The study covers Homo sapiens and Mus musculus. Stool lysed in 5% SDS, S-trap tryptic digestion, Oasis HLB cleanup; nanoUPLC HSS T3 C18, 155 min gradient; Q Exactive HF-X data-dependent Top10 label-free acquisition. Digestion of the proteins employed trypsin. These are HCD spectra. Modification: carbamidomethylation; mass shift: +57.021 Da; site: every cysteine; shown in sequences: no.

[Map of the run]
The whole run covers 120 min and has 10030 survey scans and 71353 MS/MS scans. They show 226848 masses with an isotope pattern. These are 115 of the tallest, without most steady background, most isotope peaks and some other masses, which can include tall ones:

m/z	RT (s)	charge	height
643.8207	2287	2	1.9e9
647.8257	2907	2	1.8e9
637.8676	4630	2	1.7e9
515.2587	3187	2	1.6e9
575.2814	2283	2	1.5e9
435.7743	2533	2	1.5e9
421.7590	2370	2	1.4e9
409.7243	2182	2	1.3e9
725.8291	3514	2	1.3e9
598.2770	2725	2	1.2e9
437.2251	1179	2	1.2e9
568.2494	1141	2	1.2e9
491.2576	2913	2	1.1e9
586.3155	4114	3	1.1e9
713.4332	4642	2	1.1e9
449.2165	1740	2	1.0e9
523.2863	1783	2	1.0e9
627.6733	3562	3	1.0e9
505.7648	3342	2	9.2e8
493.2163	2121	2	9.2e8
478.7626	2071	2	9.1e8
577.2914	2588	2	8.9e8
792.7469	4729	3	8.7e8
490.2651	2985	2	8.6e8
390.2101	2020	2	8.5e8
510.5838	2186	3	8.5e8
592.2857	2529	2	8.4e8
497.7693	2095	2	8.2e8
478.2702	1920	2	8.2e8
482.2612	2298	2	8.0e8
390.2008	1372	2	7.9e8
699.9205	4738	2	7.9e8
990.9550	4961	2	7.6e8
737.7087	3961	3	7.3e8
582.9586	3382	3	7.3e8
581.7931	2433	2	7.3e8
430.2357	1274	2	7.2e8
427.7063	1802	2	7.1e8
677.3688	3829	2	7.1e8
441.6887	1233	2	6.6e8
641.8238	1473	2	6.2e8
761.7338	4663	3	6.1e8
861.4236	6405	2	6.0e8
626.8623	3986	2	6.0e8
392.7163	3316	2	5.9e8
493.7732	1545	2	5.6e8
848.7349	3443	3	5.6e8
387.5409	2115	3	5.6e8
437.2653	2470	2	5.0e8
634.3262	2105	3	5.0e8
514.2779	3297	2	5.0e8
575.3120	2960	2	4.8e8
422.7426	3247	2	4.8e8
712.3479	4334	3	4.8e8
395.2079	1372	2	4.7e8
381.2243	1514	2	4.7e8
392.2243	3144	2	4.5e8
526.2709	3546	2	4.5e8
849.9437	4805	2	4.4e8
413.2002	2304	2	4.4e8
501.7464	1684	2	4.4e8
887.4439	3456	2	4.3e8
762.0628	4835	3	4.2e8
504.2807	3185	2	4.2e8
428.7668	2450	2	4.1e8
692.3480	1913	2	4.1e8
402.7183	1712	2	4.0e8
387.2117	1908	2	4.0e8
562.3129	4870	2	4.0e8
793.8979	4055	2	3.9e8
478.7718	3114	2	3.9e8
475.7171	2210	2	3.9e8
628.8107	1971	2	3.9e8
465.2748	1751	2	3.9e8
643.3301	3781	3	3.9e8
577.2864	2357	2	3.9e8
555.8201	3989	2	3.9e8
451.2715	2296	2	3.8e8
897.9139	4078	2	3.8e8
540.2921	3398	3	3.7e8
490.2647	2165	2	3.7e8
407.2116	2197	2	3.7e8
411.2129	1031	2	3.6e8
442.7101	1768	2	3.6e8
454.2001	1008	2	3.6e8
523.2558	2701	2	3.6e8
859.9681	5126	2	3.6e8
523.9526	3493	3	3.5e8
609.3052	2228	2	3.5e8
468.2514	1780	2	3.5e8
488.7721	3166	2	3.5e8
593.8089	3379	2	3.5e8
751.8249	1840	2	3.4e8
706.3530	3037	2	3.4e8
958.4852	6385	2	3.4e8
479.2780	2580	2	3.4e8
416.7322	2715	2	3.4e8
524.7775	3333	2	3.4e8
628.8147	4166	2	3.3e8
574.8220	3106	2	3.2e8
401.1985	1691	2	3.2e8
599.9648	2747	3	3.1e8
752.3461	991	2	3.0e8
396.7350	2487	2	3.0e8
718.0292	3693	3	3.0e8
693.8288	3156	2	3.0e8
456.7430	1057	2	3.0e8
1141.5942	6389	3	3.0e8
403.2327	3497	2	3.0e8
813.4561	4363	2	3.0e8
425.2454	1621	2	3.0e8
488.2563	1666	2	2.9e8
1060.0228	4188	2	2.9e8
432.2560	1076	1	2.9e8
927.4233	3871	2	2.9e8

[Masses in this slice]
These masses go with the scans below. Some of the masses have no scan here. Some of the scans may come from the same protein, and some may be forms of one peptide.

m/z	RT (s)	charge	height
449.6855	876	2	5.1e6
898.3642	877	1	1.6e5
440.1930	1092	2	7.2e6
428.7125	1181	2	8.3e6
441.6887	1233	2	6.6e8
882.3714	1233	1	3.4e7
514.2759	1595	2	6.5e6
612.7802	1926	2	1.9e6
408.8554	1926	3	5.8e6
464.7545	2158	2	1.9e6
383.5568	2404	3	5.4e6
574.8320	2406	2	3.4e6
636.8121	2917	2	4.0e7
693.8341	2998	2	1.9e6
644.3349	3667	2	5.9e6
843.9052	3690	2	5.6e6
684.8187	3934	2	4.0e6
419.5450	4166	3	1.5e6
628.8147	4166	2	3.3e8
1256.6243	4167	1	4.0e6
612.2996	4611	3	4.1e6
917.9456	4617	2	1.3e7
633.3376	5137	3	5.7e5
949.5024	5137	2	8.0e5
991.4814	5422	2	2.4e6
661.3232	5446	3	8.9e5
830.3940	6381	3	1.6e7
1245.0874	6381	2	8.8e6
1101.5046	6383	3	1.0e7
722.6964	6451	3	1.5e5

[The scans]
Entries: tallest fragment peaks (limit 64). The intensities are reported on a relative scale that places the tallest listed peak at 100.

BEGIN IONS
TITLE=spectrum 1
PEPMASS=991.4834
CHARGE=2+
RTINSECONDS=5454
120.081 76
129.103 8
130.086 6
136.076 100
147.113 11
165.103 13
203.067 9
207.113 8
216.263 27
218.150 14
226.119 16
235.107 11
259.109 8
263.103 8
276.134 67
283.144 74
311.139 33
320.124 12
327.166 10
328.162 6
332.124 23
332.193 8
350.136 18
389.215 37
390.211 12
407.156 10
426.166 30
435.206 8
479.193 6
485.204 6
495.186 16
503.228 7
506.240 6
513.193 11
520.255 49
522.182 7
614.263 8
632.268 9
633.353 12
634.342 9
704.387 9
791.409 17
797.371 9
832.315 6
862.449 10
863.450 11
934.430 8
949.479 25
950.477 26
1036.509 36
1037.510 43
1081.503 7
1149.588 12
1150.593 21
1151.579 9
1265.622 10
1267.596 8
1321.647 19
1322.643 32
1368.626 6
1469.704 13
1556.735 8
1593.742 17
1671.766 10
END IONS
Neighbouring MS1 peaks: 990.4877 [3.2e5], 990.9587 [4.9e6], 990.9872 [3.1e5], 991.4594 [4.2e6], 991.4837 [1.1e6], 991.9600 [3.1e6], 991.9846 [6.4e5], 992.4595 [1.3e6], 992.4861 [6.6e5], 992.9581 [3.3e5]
Assigned peaks: 120.081 = immonium F | 276.134 = b2 | 389.215 = b3 | 1593.742 = y13 | 147.113 = y1 | 327.166 = internal PQT | 797.371 = y13++ | 259.109 = b2-NH3 | 1267.596 = y10 | 129.103 = y1-H2O | 435.206 = y3 | 934.430 = y8 | 1081.503 = y9 | 1368.626 = y11 | 506.240 = y4 | 130.086 = y1-NH3
Peptide matches: {"FQIPQTWFDAELACQK": "99%"}

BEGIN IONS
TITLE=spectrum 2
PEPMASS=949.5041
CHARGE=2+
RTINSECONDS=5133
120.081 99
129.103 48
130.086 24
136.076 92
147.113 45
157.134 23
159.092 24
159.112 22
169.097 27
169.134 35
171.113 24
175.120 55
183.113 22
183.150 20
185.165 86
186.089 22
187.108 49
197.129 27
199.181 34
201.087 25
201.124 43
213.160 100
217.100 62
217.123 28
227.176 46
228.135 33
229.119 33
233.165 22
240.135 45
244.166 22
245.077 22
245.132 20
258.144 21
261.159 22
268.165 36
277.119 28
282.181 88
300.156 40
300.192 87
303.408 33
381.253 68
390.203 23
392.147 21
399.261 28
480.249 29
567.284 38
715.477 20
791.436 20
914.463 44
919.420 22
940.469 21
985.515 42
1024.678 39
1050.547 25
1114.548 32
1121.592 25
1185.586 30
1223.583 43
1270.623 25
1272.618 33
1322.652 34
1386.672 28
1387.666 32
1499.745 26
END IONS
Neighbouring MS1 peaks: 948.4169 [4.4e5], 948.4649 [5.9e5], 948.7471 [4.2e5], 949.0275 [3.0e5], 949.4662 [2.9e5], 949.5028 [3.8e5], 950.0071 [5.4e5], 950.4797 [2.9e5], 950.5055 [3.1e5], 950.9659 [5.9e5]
Assigned peaks: 213.160 = b2 | 120.081 = immonium F | 282.181 = b3-H2O | 300.192 = b3 | 185.165 = a2 | 381.253 = b4-H2O | 129.103 = y1-H2O | 147.113 = y1 | 914.463 = y8 | 567.284 = y5 | 1272.618 = y12 | 1387.666 = y13 isotope | 1114.548 = y10 | 1185.586 = y11 | 480.249 = y4 | 399.261 = b4 | 1386.672 = y13 | 1499.745 = y14 | 1050.547 = y10-CH4SO | 1121.592 = y11-CH4SO | 130.086 = y1-NH3
Peptide matches: {"LVSVLNSAEASFLSSM[Oxidation]VK": "99%"}

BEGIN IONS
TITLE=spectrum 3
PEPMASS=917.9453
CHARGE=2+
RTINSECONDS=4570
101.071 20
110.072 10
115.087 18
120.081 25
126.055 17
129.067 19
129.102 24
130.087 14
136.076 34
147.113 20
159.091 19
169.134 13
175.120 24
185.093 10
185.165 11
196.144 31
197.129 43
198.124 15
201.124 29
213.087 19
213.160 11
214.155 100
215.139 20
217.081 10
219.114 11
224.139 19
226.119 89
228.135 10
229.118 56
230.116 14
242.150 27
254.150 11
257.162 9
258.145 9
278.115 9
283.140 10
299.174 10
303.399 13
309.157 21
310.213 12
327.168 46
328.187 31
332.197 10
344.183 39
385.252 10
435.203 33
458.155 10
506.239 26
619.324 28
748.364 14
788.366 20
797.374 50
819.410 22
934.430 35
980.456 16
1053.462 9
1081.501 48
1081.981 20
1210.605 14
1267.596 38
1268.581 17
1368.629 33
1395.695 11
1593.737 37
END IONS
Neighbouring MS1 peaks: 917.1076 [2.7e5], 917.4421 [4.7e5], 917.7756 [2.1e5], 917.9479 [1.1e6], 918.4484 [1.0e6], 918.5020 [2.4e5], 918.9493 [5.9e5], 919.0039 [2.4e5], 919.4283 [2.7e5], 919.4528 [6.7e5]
Against scan 1, the neutral mass is about 147.08 Da lighter. Shared peaks include scan 1's y1, y3, y4, y8, y9, y11, y13 and y13++.
Assigned peaks: 214.155 = a2 | 226.119 = internal PQ | 797.374 = y13++ | 1081.501 = y9 | 327.168 = internal PQT | 1593.737 = y13 | 934.430 = y8 | 1368.629 = y11 | 435.203 = y3 | 619.324 = y5 | 242.150 = b2 | 506.239 = y4 | 120.081 = immonium F | 129.102 = y1-H2O | 819.410 = y7 | 309.157 = internal PQT-H2O | 147.113 = y1 | 101.071 = a1 | 788.366 = y13-H2O++ | 224.139 = b2-H2O | 159.091 = immonium W | 198.124 = internal PQ-CO | 748.364 = y6 | 130.087 = y1-NH3 | 230.116 = internal QT | 258.145 = y2-NH3 | 257.162 = y2-H2O
Peptide matches: {"QIPQTWFDAELACQK": "99%"}

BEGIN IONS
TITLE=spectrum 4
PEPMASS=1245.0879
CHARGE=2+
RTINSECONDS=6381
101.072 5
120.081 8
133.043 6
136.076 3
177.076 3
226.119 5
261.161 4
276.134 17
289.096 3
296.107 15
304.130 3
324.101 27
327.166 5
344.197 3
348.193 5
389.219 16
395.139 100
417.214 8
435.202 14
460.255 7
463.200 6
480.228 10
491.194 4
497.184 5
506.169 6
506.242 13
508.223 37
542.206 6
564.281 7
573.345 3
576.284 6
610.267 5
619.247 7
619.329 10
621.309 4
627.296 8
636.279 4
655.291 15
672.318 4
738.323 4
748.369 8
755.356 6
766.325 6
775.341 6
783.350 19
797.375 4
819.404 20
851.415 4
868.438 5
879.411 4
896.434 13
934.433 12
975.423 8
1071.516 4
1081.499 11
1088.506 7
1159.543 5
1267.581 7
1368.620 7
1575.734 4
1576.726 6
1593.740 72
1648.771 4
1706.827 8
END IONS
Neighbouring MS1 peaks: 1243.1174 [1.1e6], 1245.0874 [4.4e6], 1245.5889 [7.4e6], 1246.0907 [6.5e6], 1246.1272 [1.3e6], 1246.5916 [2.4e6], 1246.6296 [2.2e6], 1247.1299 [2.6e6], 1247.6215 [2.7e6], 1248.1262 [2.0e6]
Compared with scan 1, this peptide measures about 507.21 Da heavier. The peaks in common include scan 1's y3, y4, y8, y9, y10, y11, y13 and y13++. Shifted by that mass: scan 1's b2 to 783.350 (b6 here), b3 to 896.434 (b7 here).
Assigned peaks: 395.139 = b3 | 1593.740 = y13 | 508.223 = b4 | 324.101 = b2 | 819.404 = y7 | 783.350 = b6 | 276.134 = internal FQ | 389.219 = internal LFQ | 296.107 = a2 | 655.291 = b5 | 435.202 = y3 | 506.242 = y4 | 896.434 = b7 | 934.433 = y8 | 1081.499 = y9 | 619.329 = y5 | 480.228 = a4 | 627.296 = a5 | 748.369 = y6 | 120.081 = immonium F | 1706.827 = y14 | 1267.581 = y10 | 460.255 = internal ALFQ | 1368.620 = y11 | 766.325 = b6-NH3 | 133.043 = a1 | 775.341 = internal PQTWFD | 755.356 = a6 | 1576.726 = y13-NH3 | 348.193 = internal YAL | 226.119 = internal PQ | 327.166 = internal PQT | 868.438 = a7 | 101.072 = immonium Q | 879.411 = b7-NH3 | 261.161 = internal LF | 797.375 = y13++ | 1575.734 = y13-H2O | 289.096 = internal CQ | 136.076 = immonium Y
Peptide matches: {"CYALFQIPQTWFDAELACQK": "99%"}

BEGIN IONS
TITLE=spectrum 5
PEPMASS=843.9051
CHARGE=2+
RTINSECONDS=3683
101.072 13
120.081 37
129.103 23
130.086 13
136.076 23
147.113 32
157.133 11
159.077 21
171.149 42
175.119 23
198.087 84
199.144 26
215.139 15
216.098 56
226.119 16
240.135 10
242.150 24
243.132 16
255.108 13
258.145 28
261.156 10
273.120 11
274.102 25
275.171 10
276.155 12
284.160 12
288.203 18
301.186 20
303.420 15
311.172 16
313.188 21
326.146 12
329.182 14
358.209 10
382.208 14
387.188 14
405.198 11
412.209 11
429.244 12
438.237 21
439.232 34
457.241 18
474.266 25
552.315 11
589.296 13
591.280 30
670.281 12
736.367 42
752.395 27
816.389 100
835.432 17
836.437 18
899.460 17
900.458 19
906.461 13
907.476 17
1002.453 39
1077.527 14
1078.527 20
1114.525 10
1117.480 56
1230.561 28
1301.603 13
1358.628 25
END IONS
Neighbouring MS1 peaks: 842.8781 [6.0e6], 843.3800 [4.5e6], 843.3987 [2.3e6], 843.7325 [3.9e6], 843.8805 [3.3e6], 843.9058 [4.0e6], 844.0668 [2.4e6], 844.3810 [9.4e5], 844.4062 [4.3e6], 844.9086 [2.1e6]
Assigned peaks: no ion series assigned
Peptide matches: unassigned

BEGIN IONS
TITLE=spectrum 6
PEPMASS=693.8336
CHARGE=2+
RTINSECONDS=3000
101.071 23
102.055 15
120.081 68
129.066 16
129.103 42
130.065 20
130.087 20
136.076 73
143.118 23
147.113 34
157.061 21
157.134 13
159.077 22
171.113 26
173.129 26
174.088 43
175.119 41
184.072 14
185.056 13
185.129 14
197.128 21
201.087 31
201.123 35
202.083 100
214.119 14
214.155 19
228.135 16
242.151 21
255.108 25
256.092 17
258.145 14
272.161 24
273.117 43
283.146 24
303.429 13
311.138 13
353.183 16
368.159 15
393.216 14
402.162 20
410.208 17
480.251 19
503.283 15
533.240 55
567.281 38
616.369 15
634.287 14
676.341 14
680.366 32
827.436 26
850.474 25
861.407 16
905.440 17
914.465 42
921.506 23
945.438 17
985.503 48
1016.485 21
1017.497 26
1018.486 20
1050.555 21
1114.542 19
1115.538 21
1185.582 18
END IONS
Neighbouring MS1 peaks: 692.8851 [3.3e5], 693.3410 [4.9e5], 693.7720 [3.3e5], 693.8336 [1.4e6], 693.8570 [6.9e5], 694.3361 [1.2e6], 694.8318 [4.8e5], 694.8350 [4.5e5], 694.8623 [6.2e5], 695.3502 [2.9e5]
Compared with scan 2, this peptide measures about 511.34 Da lighter. Recurring here: scan 2's y1, y4, y5, y8, y10 and y11.
Assigned peaks: 202.083 = b2 | 120.081 = immonium F | 985.503 = y9 | 174.088 = a2 | 273.117 = b3 | 914.465 = y8 | 129.103 = y1-H2O | 567.281 = y5 | 147.113 = y1 | 680.366 = y6 | 827.436 = y7 | 255.108 = b3-H2O | 921.506 = y9-CH4SO | 1115.538 = y10 isotope | 402.162 = b4 | 130.087 = y1-NH3 | 1114.542 = y10 | 480.251 = y4 | 1185.582 = y11 | 256.092 = b3-NH3 | 616.369 = y6-CH4SO | 102.055 = immonium E | 503.283 = y5-CH4SO | 393.216 = y3 | 184.072 = b2-H2O | 185.056 = b2-NH3
Peptide matches: {"NSAEASFLSSM[Oxidation]VK": "99%"}

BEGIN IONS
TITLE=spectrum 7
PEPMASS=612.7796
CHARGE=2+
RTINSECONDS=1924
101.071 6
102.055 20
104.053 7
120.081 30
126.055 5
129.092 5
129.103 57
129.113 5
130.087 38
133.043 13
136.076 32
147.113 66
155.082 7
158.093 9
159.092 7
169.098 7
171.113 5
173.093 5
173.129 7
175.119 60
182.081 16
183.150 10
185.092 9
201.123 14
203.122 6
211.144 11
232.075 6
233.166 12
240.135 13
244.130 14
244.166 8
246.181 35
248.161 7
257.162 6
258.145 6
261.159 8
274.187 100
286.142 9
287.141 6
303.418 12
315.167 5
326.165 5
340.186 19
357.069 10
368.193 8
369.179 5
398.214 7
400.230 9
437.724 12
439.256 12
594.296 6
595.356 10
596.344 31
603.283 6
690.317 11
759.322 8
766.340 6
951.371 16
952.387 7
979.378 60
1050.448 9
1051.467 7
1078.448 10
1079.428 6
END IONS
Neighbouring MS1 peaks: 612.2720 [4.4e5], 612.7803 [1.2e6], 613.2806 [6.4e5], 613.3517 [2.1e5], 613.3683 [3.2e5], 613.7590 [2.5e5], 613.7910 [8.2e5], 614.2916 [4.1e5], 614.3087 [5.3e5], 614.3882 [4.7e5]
Assigned peaks: 147.113 = y1 | 979.378 = b7 | 129.103 = y1-H2O | 130.087 = y1-NH3 | 246.181 = y2 | 102.055 = immonium E | 133.043 = immonium C(cam) | 1078.448 = b8 | 1050.448 = a8 | 104.053 = immonium M | 159.092 = immonium W | 129.113 = immonium R | 326.165 = b2-NH3
Peptide matches: {"WRDMTCEVK": "90%"}

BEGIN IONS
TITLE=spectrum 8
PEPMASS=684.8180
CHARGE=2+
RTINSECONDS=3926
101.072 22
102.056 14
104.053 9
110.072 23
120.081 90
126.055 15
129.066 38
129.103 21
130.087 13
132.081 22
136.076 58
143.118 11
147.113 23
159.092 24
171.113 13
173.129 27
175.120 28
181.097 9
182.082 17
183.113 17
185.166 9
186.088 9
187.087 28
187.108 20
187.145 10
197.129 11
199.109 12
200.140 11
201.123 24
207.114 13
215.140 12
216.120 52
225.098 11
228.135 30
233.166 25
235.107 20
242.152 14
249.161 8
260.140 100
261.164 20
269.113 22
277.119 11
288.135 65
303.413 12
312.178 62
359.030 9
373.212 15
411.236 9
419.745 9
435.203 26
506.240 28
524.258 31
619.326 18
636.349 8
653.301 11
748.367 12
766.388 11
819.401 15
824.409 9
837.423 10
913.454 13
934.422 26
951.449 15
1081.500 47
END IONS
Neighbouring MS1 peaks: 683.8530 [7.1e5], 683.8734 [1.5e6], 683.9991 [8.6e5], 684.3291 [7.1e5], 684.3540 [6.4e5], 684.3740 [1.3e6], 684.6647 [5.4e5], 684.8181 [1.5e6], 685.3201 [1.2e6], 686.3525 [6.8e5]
Against scan 3, the neutral mass is about 466.25 Da lighter. Shared peaks include that scan's y1, y4, y5, y6, y7 and y9.
Assigned peaks: 260.140 = a2 | 120.081 = immonium F | 288.135 = b2 | 1081.500 = y9 | 506.240 = y4 | 435.203 = b3 | 159.092 = immonium W | 147.113 = y1 | 101.072 = immonium Q | 129.103 = y1-H2O | 619.326 = y5 | 819.401 = y7 | 102.056 = immonium E | 130.087 = y1-NH3 | 748.367 = y6
Peptide matches: {"TWFDAELACQK": "99%"}

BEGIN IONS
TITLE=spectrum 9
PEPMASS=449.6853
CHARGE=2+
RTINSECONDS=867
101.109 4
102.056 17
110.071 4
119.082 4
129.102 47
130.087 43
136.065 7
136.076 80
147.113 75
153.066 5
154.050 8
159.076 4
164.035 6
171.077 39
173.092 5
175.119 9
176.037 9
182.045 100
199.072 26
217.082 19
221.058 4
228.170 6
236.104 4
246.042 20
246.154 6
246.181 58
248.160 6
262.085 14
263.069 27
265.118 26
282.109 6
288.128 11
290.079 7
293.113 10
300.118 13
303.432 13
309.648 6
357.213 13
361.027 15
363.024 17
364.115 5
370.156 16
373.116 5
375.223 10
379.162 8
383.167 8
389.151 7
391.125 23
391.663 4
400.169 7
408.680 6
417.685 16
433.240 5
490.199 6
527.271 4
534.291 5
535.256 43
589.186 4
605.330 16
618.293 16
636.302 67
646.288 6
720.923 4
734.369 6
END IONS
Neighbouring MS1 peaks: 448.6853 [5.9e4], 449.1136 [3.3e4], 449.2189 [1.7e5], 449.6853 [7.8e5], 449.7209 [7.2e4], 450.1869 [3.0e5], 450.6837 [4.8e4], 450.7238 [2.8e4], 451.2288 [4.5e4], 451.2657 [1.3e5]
Assigned peaks: 147.113 = y1 | 636.302 = y5 | 246.181 = y2 | 129.102 = y1-H2O | 535.256 = y4 | 130.087 = y1-NH3 | 263.069 = b2 | 199.072 = b2-CH4SO | 391.125 = internal TCE | 102.056 = immonium E | 618.293 = y5-H2O | 417.685 = prec-CH4SO++ | 357.213 = y3-H2O | 300.118 = b3-CH4SO | 375.223 = y3 | 383.167 = y6-H2O++ | 389.151 = internal CEV | 228.170 = y2-H2O | 309.648 = y5-H2O++ | 490.199 = internal TCEV | 373.116 = internal TCE-H2O | 364.115 = b3 | 101.109 = immonium K
Peptide matches: {"DM[Oxidation]TCEVK": "98%"}

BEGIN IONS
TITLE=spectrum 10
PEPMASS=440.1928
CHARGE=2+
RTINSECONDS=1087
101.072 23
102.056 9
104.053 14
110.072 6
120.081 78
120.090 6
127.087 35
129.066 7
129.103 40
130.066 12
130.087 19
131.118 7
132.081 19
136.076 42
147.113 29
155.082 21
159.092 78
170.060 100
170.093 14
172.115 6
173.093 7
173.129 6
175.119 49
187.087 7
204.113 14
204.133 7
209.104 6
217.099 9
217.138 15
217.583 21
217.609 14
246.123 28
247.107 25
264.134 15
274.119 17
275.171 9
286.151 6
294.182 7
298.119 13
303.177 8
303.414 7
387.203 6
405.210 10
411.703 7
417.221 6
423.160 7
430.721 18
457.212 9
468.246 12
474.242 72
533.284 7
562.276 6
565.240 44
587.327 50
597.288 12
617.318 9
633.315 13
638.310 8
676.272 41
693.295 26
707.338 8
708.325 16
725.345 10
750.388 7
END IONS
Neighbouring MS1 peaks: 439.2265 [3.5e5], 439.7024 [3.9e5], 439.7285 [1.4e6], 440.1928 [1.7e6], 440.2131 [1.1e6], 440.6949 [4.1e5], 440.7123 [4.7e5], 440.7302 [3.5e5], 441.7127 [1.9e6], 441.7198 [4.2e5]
Assigned peaks: no ion series assigned
Peptide matches: not identified

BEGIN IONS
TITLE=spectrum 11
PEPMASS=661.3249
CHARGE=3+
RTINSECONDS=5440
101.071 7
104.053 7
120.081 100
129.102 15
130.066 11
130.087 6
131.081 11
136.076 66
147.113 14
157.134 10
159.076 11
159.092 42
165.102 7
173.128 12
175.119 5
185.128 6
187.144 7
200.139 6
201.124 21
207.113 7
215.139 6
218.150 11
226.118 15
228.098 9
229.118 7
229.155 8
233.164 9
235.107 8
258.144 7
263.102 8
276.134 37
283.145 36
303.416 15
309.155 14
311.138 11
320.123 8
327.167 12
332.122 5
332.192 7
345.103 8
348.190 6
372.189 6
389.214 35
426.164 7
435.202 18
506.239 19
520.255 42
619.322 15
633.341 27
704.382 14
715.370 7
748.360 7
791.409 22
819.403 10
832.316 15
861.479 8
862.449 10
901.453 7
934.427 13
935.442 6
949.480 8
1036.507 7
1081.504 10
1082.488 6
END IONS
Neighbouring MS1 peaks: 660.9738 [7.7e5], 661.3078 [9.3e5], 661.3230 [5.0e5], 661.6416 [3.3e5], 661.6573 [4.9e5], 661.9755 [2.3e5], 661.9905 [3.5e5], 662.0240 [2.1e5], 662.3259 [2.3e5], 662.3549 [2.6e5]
The same neutral mass as scan 1, in a different charge state and at about the same time. The peaks in common include scan 1's b2, b3, y1, y3, y4, y8 and y9.
Assigned peaks: 120.081 = immonium F | 159.092 = immonium W | 276.134 = b2 | 389.214 = b3 | 506.239 = y4 | 435.202 = y3 | 619.322 = y5 | 129.102 = y1-H2O | 147.113 = y1 | 309.155 = internal PQT-H2O | 934.427 = y8 | 327.167 = internal PQT | 1081.504 = y9 | 819.403 = y7 | 748.360 = y6 | 101.071 = immonium Q | 715.370 = b6 | 901.453 = b7 | 258.144 = y2-NH3 | 130.087 = y1-NH3 | 372.189 = b3-NH3
Peptide matches: {"FQIPQTWFDAELACQK": "99%"}

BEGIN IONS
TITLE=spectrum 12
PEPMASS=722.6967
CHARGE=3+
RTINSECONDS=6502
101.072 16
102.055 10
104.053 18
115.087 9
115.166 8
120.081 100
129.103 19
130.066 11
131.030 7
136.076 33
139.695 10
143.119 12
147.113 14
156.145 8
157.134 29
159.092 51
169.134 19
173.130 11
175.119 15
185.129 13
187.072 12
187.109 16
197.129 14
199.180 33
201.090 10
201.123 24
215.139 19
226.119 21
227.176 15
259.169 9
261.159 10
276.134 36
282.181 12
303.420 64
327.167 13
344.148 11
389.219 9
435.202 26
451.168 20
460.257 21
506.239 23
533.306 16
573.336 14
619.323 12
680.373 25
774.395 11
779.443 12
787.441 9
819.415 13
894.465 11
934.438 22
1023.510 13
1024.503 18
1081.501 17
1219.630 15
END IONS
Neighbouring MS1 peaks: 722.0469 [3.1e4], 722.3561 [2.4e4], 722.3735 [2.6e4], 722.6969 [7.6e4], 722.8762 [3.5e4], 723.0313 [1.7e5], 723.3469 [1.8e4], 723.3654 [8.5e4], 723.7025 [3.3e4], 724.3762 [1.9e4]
Relative to scan 11, this peptide measures about 184.12 Da heavier. The peaks in common include that scan's y1, y3, y4, y5, y7, y8 and y9. Shifted by that mass: that scan's b2 to 460.257 (b4 here), b3 to 573.336 (b5 here).
Assigned peaks: 120.081 = immonium F | 159.092 = immonium W | 157.134 = a2 | 435.202 = y3 | 506.239 = y4 | 934.438 = y8 | 460.257 = b4 | 129.103 = y1-H2O | 1081.501 = y9 | 101.072 = immonium Q | 147.113 = y1 | 573.336 = b5 | 185.129 = b2 | 819.415 = y7 | 327.167 = internal PQT | 619.323 = y5 | 102.055 = immonium E | 389.219 = internal LFQ
Peptide matches: {"ALFQIPQTWFDAELACQK": "99%"}

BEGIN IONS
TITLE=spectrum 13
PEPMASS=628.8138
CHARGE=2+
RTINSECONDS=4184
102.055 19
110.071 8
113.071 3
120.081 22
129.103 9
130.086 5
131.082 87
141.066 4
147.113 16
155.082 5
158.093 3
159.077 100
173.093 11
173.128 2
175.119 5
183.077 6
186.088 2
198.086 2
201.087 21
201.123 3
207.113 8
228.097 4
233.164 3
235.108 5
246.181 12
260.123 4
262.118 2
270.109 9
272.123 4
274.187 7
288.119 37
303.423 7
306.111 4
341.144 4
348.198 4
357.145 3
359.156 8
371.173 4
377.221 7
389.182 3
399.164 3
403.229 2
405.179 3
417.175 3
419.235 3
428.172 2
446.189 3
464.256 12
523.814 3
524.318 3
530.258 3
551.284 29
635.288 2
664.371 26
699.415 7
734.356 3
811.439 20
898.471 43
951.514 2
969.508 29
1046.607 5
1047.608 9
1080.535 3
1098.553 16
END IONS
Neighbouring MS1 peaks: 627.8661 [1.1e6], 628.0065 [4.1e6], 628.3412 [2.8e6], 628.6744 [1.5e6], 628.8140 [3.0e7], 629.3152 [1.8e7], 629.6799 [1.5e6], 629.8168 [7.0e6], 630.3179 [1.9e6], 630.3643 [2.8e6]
Assigned peaks: 159.077 = b2 | 131.082 = a2 | 898.471 = y8 | 288.119 = b3 | 969.508 = y9 | 551.284 = y5 | 664.371 = y6 | 120.081 = immonium F | 201.087 = internal AE | 811.439 = y7 | 102.055 = immonium E | 1098.553 = y10 | 147.113 = y1 | 246.181 = y2 | 464.256 = y4 | 173.093 = internal AE-CO | 129.103 = y1-H2O | 270.109 = b3-H2O | 359.156 = b4 | 207.113 = internal SF-CO | 377.221 = y3 | 183.077 = internal AE-H2O | 235.108 = internal SF | 130.086 = y1-NH3 | 341.144 = b4-H2O | 306.111 = internal SSM | 260.123 = a3 | 272.123 = internal AEA | 141.066 = b2-H2O | 405.179 = internal SSMV | 1080.535 = y10-H2O | 446.189 = b5 | 201.123 = internal LS | 173.128 = internal LS-CO
Peptide matches: {"SAEASFLSSMVK": "99%"}

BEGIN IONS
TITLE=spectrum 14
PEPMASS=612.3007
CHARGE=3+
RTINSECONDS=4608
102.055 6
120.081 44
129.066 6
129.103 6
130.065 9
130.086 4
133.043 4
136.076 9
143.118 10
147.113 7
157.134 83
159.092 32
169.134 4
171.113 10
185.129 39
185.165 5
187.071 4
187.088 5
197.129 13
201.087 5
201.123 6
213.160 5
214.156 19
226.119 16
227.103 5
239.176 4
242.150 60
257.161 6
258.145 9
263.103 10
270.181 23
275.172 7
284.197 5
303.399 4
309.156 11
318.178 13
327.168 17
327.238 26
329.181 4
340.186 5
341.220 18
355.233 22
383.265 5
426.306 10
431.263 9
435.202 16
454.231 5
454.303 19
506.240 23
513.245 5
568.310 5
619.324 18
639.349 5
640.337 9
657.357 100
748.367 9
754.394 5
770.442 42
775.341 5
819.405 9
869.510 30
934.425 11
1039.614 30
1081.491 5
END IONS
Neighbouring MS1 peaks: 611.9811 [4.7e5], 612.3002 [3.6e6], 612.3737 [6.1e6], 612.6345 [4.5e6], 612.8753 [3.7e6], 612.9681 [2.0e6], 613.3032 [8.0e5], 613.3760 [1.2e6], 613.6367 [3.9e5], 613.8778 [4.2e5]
The same neutral mass as scan 3, at another charge. Recurring here: scan 3's y1, y3, y4, y5, y6, y7, y8 and y9.
Assigned peaks: 242.150 = b2 | 120.081 = immonium F | 159.092 = immonium W | 506.240 = y4 | 214.156 = a2 | 619.324 = y5 | 327.168 = internal PQT | 435.202 = y3 | 309.156 = internal PQT-H2O | 934.425 = y8 | 819.405 = y7 | 748.367 = y6 | 258.145 = y2-NH3 | 147.113 = y1 | 275.172 = y2 | 129.103 = y1-H2O | 102.055 = immonium E | 257.161 = y2-H2O | 754.394 = b6 | 568.310 = b5 | 1081.491 = y9 | 513.245 = internal PQTW | 775.341 = internal PQTWFD | 133.043 = immonium C(cam) | 130.086 = y1-NH3
Peptide matches: {"QIPQTWFDAELACQK": "99%"}

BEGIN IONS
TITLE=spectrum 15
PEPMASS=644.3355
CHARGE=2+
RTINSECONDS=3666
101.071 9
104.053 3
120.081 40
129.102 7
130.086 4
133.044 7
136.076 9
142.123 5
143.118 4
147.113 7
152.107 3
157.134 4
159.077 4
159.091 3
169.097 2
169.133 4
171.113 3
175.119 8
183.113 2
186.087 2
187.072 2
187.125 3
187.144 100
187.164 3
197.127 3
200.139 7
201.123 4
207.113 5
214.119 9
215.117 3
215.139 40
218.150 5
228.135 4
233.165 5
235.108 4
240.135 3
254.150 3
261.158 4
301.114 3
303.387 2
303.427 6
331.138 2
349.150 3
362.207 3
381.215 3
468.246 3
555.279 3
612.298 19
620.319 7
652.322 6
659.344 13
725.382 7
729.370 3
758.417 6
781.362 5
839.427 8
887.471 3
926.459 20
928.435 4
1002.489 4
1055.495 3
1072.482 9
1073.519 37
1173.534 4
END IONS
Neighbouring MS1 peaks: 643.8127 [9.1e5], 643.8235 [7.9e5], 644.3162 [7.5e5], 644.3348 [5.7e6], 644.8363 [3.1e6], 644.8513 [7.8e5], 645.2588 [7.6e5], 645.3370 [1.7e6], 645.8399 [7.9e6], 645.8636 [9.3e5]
Assigned peaks: 187.144 = a2 | 120.081 = immonium F | 215.139 = b2 | 1073.519 = y10 | 926.459 = y9 | 612.298 = y6 | 659.344 = b6-NH3 | 136.076 = immonium Y | 839.427 = y8 | 725.382 = y7 | 129.102 = y1-H2O | 147.113 = y1 | 200.139 = y2-H2O | 233.165 = internal LF-CO | 207.113 = internal FS-CO | 218.150 = y2 | 201.123 = y2-NH3 | 235.108 = internal FS | 143.118 = internal LG-CO | 228.135 = internal NL | 130.086 = y1-NH3 | 261.158 = internal LF | 381.215 = y3 | 468.246 = y4 | 555.279 = y5 | 197.127 = b2-H2O | 362.207 = b3 | 349.150 = internal FSN | 171.113 = internal LG | 331.138 = internal FSN-H2O
Peptide matches: {"TLFSNLGSSYAK": "99%"}

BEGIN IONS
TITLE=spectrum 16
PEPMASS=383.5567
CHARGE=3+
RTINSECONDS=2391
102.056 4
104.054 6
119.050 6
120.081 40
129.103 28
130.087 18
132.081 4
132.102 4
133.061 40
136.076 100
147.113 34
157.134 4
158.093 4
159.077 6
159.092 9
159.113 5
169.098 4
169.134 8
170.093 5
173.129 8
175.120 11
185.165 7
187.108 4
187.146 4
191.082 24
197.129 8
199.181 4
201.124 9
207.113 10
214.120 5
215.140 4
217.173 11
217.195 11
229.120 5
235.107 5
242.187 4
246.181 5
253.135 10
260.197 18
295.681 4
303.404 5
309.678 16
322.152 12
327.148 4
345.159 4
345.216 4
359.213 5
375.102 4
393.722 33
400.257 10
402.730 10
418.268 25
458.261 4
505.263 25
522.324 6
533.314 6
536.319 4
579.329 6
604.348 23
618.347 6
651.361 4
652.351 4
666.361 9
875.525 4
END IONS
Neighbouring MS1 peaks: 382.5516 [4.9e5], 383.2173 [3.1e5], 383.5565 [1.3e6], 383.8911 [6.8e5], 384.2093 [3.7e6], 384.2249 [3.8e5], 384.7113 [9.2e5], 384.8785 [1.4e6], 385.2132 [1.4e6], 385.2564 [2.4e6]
Assigned peaks: 133.061 = y1 | 393.722 = b8-H2O++ | 505.263 = b5 | 309.678 = b6++ | 402.730 = b8++ | 253.135 = b5++ | 618.347 = b6 | 359.213 = b7++ | 229.120 = y2-NH3 | 345.216 = y3
Peptide matches: {"RPGGHLVSVLN": "98%"}

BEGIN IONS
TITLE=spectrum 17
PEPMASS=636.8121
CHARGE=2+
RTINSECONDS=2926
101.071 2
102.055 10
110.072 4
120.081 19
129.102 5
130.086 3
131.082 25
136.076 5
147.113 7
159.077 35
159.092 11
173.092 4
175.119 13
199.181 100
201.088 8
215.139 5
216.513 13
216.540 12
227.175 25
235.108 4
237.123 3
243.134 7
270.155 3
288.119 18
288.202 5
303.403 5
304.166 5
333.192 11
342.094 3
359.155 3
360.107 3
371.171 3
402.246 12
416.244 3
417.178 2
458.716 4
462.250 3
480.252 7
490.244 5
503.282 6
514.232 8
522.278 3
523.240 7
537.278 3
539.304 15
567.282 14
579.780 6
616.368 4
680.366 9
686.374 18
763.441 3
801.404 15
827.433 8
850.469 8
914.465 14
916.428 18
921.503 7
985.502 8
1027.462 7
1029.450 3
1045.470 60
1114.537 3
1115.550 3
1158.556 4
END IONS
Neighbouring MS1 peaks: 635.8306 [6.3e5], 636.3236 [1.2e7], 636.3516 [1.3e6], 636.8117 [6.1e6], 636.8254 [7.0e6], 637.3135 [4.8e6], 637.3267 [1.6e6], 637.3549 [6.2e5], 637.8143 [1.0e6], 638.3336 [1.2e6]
Compared with scan 13, the neutral mass is about 16.00 Da heavier. Shared peaks include scan 13's b2, b3, b4 and y1. Shifted by that mass: scan 13's y4 to 480.252, y5 to 567.282, y6 to 680.366, y7 to 827.433, y8 to 914.465.
Assigned peaks: 159.077 = b2 | 131.082 = a2 | 120.081 = immonium F | 288.119 = b3 | 914.465 = y8 | 567.282 = y5 | 102.055 = immonium E | 680.366 = y6 | 850.469 = y8-CH4SO | 985.502 = y9 | 827.433 = y7 | 147.113 = y1 | 921.503 = y9-CH4SO | 480.252 = y4 | 503.282 = y5-CH4SO | 129.102 = y1-H2O | 616.368 = y6-CH4SO | 359.155 = b4 | 130.086 = y1-NH3 | 1115.550 = y10 isotope | 1114.537 = y10
Peptide matches: {"SAEASFLSSM[Oxidation]VK": "99%"}

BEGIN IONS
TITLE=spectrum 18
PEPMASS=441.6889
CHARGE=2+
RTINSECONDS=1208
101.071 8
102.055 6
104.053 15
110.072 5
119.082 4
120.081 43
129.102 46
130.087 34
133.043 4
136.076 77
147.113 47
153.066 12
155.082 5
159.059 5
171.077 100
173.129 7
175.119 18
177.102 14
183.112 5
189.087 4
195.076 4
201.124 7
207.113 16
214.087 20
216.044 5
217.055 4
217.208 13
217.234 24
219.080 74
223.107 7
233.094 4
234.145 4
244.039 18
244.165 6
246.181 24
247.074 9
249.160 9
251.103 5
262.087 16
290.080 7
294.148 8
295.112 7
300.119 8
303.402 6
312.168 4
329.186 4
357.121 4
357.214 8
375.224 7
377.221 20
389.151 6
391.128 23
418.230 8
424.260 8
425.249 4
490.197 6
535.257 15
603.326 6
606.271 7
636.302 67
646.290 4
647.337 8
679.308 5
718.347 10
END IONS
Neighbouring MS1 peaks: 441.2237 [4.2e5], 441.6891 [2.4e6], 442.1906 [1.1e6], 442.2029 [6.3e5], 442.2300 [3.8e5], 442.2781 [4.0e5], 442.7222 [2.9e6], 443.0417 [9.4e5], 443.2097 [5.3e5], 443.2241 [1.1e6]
Relative to scan 9, the neutral mass is about 15.99 Da lighter. Recurring here: scan 9's y1, y2, y3, y4 and y5. Moved by the same mass: that scan's b2 to 247.074.
Assigned peaks: 219.080 = a2 | 636.302 = y5 | 147.113 = y1 | 129.102 = y1-H2O | 130.087 = y1-NH3 | 246.181 = y2 | 391.128 = internal TCE | 104.053 = immonium M | 535.257 = y4 | 247.074 = b2 | 357.214 = y3-H2O | 375.224 = y3 | 102.055 = immonium E | 490.197 = internal TCEV | 389.151 = internal CEV | 133.043 = immonium C(cam)
Peptide matches: {"DMTCEVK": "98%"}

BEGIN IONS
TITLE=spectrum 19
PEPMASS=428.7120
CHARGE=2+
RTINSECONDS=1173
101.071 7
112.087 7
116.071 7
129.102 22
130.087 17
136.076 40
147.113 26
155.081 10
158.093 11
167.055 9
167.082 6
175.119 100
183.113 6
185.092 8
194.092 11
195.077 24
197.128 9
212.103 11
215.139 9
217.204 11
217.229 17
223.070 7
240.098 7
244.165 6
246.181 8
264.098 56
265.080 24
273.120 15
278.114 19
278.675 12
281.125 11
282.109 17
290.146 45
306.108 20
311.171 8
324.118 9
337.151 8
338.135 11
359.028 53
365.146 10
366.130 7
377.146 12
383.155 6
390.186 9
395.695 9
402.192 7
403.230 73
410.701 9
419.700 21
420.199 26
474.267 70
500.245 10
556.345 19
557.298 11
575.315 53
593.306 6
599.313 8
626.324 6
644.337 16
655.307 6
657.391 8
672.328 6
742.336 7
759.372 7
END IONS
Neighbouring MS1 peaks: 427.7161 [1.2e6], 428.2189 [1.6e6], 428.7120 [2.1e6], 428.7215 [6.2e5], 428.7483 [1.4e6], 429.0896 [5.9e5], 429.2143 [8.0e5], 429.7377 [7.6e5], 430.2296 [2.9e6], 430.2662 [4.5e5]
Assigned peaks: 175.119 = y1 | 403.230 = y3 | 474.267 = y4 | 264.098 = b3-H2O | 575.315 = y5 | 290.146 = y2 | 420.199 = prec-NH3++ | 195.077 = b2 | 265.080 = b3-NH3 | 282.109 = b3 | 644.337 = y6-H2O | 273.120 = y2-NH3 | 557.298 = y5-H2O | 158.093 = y1-NH3 | 365.146 = b4-H2O | 185.092 = internal PS | 112.087 = immonium R-NH3 | 366.130 = b4-NH3 | 383.155 = b4 | 167.082 = a2
Peptide matches: {"N[Ammonia-loss]PSTALDR": "75%", "something else": "25%"}

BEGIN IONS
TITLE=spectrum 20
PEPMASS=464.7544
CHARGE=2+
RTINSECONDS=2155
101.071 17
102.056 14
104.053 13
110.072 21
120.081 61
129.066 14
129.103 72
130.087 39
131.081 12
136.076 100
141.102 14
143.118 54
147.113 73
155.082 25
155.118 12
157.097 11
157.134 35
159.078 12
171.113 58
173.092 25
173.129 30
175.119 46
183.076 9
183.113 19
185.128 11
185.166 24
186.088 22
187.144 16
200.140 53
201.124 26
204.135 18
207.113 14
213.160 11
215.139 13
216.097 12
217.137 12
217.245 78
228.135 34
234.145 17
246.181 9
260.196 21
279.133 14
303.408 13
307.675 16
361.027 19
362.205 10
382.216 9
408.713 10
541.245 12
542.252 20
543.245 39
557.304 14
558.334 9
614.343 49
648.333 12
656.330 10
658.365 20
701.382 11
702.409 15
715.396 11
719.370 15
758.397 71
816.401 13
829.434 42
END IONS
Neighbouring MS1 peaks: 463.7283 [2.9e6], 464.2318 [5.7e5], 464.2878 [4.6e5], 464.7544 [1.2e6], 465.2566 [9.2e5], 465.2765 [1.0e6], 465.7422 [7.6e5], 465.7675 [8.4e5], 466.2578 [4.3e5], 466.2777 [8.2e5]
Assigned peaks: 758.397 = y7 | 171.113 = b2 | 143.118 = a2 | 200.140 = a3 | 614.343 = y5 | 175.119 = y1 | 829.434 = y8 | 228.135 = b3 | 307.675 = y5++ | 216.097 = internal AGS | 701.382 = y6
Peptide matches: {"VAGSPGWVR": "98%"}

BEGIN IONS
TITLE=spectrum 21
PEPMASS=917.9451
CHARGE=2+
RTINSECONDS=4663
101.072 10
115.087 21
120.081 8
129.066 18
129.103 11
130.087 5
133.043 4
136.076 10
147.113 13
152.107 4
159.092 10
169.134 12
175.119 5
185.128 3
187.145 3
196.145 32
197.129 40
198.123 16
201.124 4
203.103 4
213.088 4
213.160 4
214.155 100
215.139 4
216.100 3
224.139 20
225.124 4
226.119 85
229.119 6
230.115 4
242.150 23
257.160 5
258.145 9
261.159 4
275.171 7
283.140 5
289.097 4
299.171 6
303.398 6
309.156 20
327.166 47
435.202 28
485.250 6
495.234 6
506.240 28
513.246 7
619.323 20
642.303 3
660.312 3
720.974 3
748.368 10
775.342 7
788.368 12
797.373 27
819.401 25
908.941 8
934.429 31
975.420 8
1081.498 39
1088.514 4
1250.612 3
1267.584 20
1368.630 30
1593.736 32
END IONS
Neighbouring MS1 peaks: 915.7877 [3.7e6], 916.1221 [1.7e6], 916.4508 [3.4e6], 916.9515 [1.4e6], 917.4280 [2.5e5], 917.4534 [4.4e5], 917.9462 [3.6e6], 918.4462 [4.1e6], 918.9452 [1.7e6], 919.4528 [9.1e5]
Same precursor as scan 3, but 2 min later. Recurring here: scan 3's y5, y6, y7, y8, y9, y11, y13 and y13++.
Assigned peaks: 214.155 = a2 | 226.119 = internal PQ | 327.166 = internal PQT | 1081.498 = y9 | 1593.736 = y13 | 934.429 = y8 | 1368.630 = y11 | 506.240 = y4 | 435.202 = y3 | 797.373 = y13++ | 819.401 = y7 | 242.150 = b2 | 309.156 = internal PQT-H2O | 224.139 = b2-H2O | 1267.584 = y10 | 619.323 = y5 | 198.123 = internal PQ-CO | 147.113 = y1 | 788.368 = y13-H2O++ | 129.103 = y1-H2O | 159.092 = immonium W | 101.072 = a1 | 748.368 = y6 | 258.145 = y2-NH3 | 120.081 = immonium F | 908.941 = prec-H2O++ | 775.342 = internal PQTWFD | 513.246 = internal PQTW | 275.171 = y2 | 257.160 = y2-H2O | 130.087 = y1-NH3 | 133.043 = immonium C(cam) | 230.115 = internal QT | 289.097 = internal CQ | 225.124 = b2-NH3 | 185.128 = internal LA | 660.312 = internal PQTWF
Peptide matches: {"QIPQTWFDAELACQK": "99%"}

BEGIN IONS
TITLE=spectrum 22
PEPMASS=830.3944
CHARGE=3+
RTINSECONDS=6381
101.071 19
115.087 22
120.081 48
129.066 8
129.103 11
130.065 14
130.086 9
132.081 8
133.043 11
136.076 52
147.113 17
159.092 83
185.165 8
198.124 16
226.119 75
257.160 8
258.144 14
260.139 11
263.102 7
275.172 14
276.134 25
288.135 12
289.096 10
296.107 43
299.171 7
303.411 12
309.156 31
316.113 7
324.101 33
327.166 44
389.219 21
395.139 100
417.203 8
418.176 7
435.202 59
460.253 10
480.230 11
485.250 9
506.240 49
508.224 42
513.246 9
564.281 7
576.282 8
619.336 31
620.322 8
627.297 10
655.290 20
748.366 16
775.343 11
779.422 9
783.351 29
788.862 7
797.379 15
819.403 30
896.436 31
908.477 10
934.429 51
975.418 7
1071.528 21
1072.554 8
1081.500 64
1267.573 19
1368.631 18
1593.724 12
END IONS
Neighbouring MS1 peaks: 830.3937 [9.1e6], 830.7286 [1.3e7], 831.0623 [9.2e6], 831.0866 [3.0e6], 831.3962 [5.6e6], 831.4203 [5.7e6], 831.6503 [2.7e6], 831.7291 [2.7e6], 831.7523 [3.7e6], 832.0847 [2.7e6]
Same neutral mass as scan 4, at another charge and at about the same time. Recurring here: that scan's y6, y7, y8, y9, y10, y11, y13 and y13++.
Assigned peaks: 395.139 = b3 | 159.092 = immonium W | 226.119 = internal PQ | 1081.500 = y9 | 435.202 = y3 | 136.076 = immonium Y | 934.429 = y8 | 506.240 = y4 | 120.081 = immonium F | 327.166 = internal PQT | 296.107 = a2 | 508.224 = b4 | 324.101 = b2 | 896.436 = b7 | 309.156 = internal PQT-H2O | 819.403 = y7 | 783.351 = b6 | 276.134 = internal FQ | 389.219 = internal LFQ | 655.290 = b5 | 101.071 = immonium Q | 1267.573 = y10 | 1368.631 = y11 | 147.113 = y1 | 748.366 = y6 | 198.124 = internal PQ-CO | 797.379 = y13++ | 275.172 = y2 | 258.144 = y2-NH3 | 288.135 = internal TW | 1593.724 = y13 | 129.103 = y1-H2O | 775.343 = internal PQTWFD | 133.043 = a1 | 260.139 = internal TW-CO | 480.230 = a4 | 627.297 = a5 | 460.253 = internal ALFQ | 289.096 = internal CQ | 513.246 = internal PQTW | 130.086 = y1-NH3 | 257.160 = y2-H2O | 263.102 = internal FD | 316.113 = internal DAE | 418.176 = y3-NH3 | 788.862 = y13-NH3++
Peptide matches: {"CYALFQIPQTWFDAELACQK": "99%"}

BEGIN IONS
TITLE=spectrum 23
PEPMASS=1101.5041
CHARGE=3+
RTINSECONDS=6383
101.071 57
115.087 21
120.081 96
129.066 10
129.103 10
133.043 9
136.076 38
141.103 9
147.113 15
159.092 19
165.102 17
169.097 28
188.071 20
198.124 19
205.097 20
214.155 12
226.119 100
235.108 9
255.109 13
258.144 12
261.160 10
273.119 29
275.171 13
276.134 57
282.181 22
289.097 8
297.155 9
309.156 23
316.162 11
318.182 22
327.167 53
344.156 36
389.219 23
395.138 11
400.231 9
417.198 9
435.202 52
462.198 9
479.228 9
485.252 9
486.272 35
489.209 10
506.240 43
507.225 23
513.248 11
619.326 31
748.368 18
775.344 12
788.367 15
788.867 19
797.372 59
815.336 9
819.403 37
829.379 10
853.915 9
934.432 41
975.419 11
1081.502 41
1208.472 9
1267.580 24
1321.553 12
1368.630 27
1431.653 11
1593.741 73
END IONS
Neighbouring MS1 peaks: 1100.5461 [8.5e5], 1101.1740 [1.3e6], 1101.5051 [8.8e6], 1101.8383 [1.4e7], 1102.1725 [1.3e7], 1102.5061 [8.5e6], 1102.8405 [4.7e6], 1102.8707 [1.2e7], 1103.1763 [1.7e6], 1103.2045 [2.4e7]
Relative to scan 22, this peptide measures about 813.33 Da heavier. The peaks in common include scan 22's y6, y7, y8, y9, y10, y11, y13 and y13++. Shifted by that mass: scan 22's b3 to 1208.472 (b11 here), b4 to 1321.553 (b12 here).
Assigned peaks: 226.119 = internal PQ | 120.081 = immonium F | 1593.741 = y13 | 797.372 = y13++ | 101.071 = immonium Q | 276.134 = internal FQ | 327.167 = internal PQT | 435.202 = y3 | 506.240 = y4 | 1081.502 = y9 | 934.432 = y8 | 136.076 = immonium Y | 819.403 = y7 | 344.156 = b4 | 486.272 = internal FQIP | 619.326 = y5 | 273.119 = b3 | 1368.630 = y11 | 1267.580 = y10 | 507.225 = b5 | 309.156 = internal PQT-H2O | 389.219 = internal LFQ | 198.124 = internal PQ-CO | 788.867 = y13-NH3++ | 159.092 = immonium W | 748.368 = y6 | 788.367 = y13-H2O++ | 147.113 = y1 | 255.109 = b3-H2O | 275.171 = y2 | 258.144 = y2-NH3 | 775.344 = internal PQTWFD | 1321.553 = b12 | 395.138 = internal CYA | 513.248 = internal PQTW | 316.162 = a4 | 261.160 = internal LF | 129.103 = y1-H2O | 489.209 = b5-H2O | 133.043 = immonium C(cam) | 235.108 = internal AY | 853.915 = y14++ | 1208.472 = b11 | 479.228 = a5 | 289.097 = internal CQ
Peptide matches: {"GSQAYGSYCYALFQIPQTWFDAELACQK": "99%"}

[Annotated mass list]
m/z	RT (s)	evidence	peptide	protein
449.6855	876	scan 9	DM[Oxidation]TCEVK	Reg3b
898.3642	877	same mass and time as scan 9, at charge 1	DM[Oxidation]TCEVK	Reg3b
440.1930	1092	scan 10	unknown	-
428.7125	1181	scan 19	N[Ammonia-loss]PSTALDR (uncertain)	Reg3b, if the peptide is right
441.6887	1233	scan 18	DMTCEVK	Reg3b
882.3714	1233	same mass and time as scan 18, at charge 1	DMTCEVK	Reg3b
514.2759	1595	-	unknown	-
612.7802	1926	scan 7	WRDMTCEVK	Reg3b
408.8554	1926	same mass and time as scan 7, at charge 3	WRDMTCEVK	Reg3b
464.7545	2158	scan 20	VAGSPGWVR	SLC3A2
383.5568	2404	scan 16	RPGGHLVSVLN	Reg3b
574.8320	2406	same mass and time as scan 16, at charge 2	RPGGHLVSVLN	Reg3b
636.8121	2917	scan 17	SAEASFLSSM[Oxidation]VK	Reg3b
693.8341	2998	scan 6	NSAEASFLSSM[Oxidation]VK	Reg3b
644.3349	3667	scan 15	TLFSNLGSSYAK	Fam3d
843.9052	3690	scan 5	unknown	-
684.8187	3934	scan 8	TWFDAELACQK	Reg3b
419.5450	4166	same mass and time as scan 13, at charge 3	SAEASFLSSMVK	Reg3b
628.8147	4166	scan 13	SAEASFLSSMVK	Reg3b
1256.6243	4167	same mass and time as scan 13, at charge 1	SAEASFLSSMVK	Reg3b
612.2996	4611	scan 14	QIPQTWFDAELACQK	Reg3b
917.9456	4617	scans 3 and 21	QIPQTWFDAELACQK	Reg3b
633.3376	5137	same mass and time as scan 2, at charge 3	LVSVLNSAEASFLSSM[Oxidation]VK	Reg3b
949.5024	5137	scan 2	LVSVLNSAEASFLSSM[Oxidation]VK	Reg3b
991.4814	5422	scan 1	FQIPQTWFDAELACQK	Reg3b
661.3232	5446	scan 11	FQIPQTWFDAELACQK	Reg3b
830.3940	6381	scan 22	CYALFQIPQTWFDAELACQK	Reg3b
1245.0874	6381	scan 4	CYALFQIPQTWFDAELACQK	Reg3b
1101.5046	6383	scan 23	GSQAYGSYCYALFQIPQTWFDAELACQK	Reg3b
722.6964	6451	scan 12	ALFQIPQTWFDAELACQK	Reg3b

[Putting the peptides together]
- Scans 1, 2, 3, 4, 6, 7, 8, 9, 11, 12, 13, 14, 16, 17, 18, 21, 22 and 23: 12 peptides of Regenerating islet-derived protein 3-beta (Reg3b, P35230, Mus musculus). These scans cover residues 43-93 and 158-166 of its 175 residues. Scan 19 may belong here too.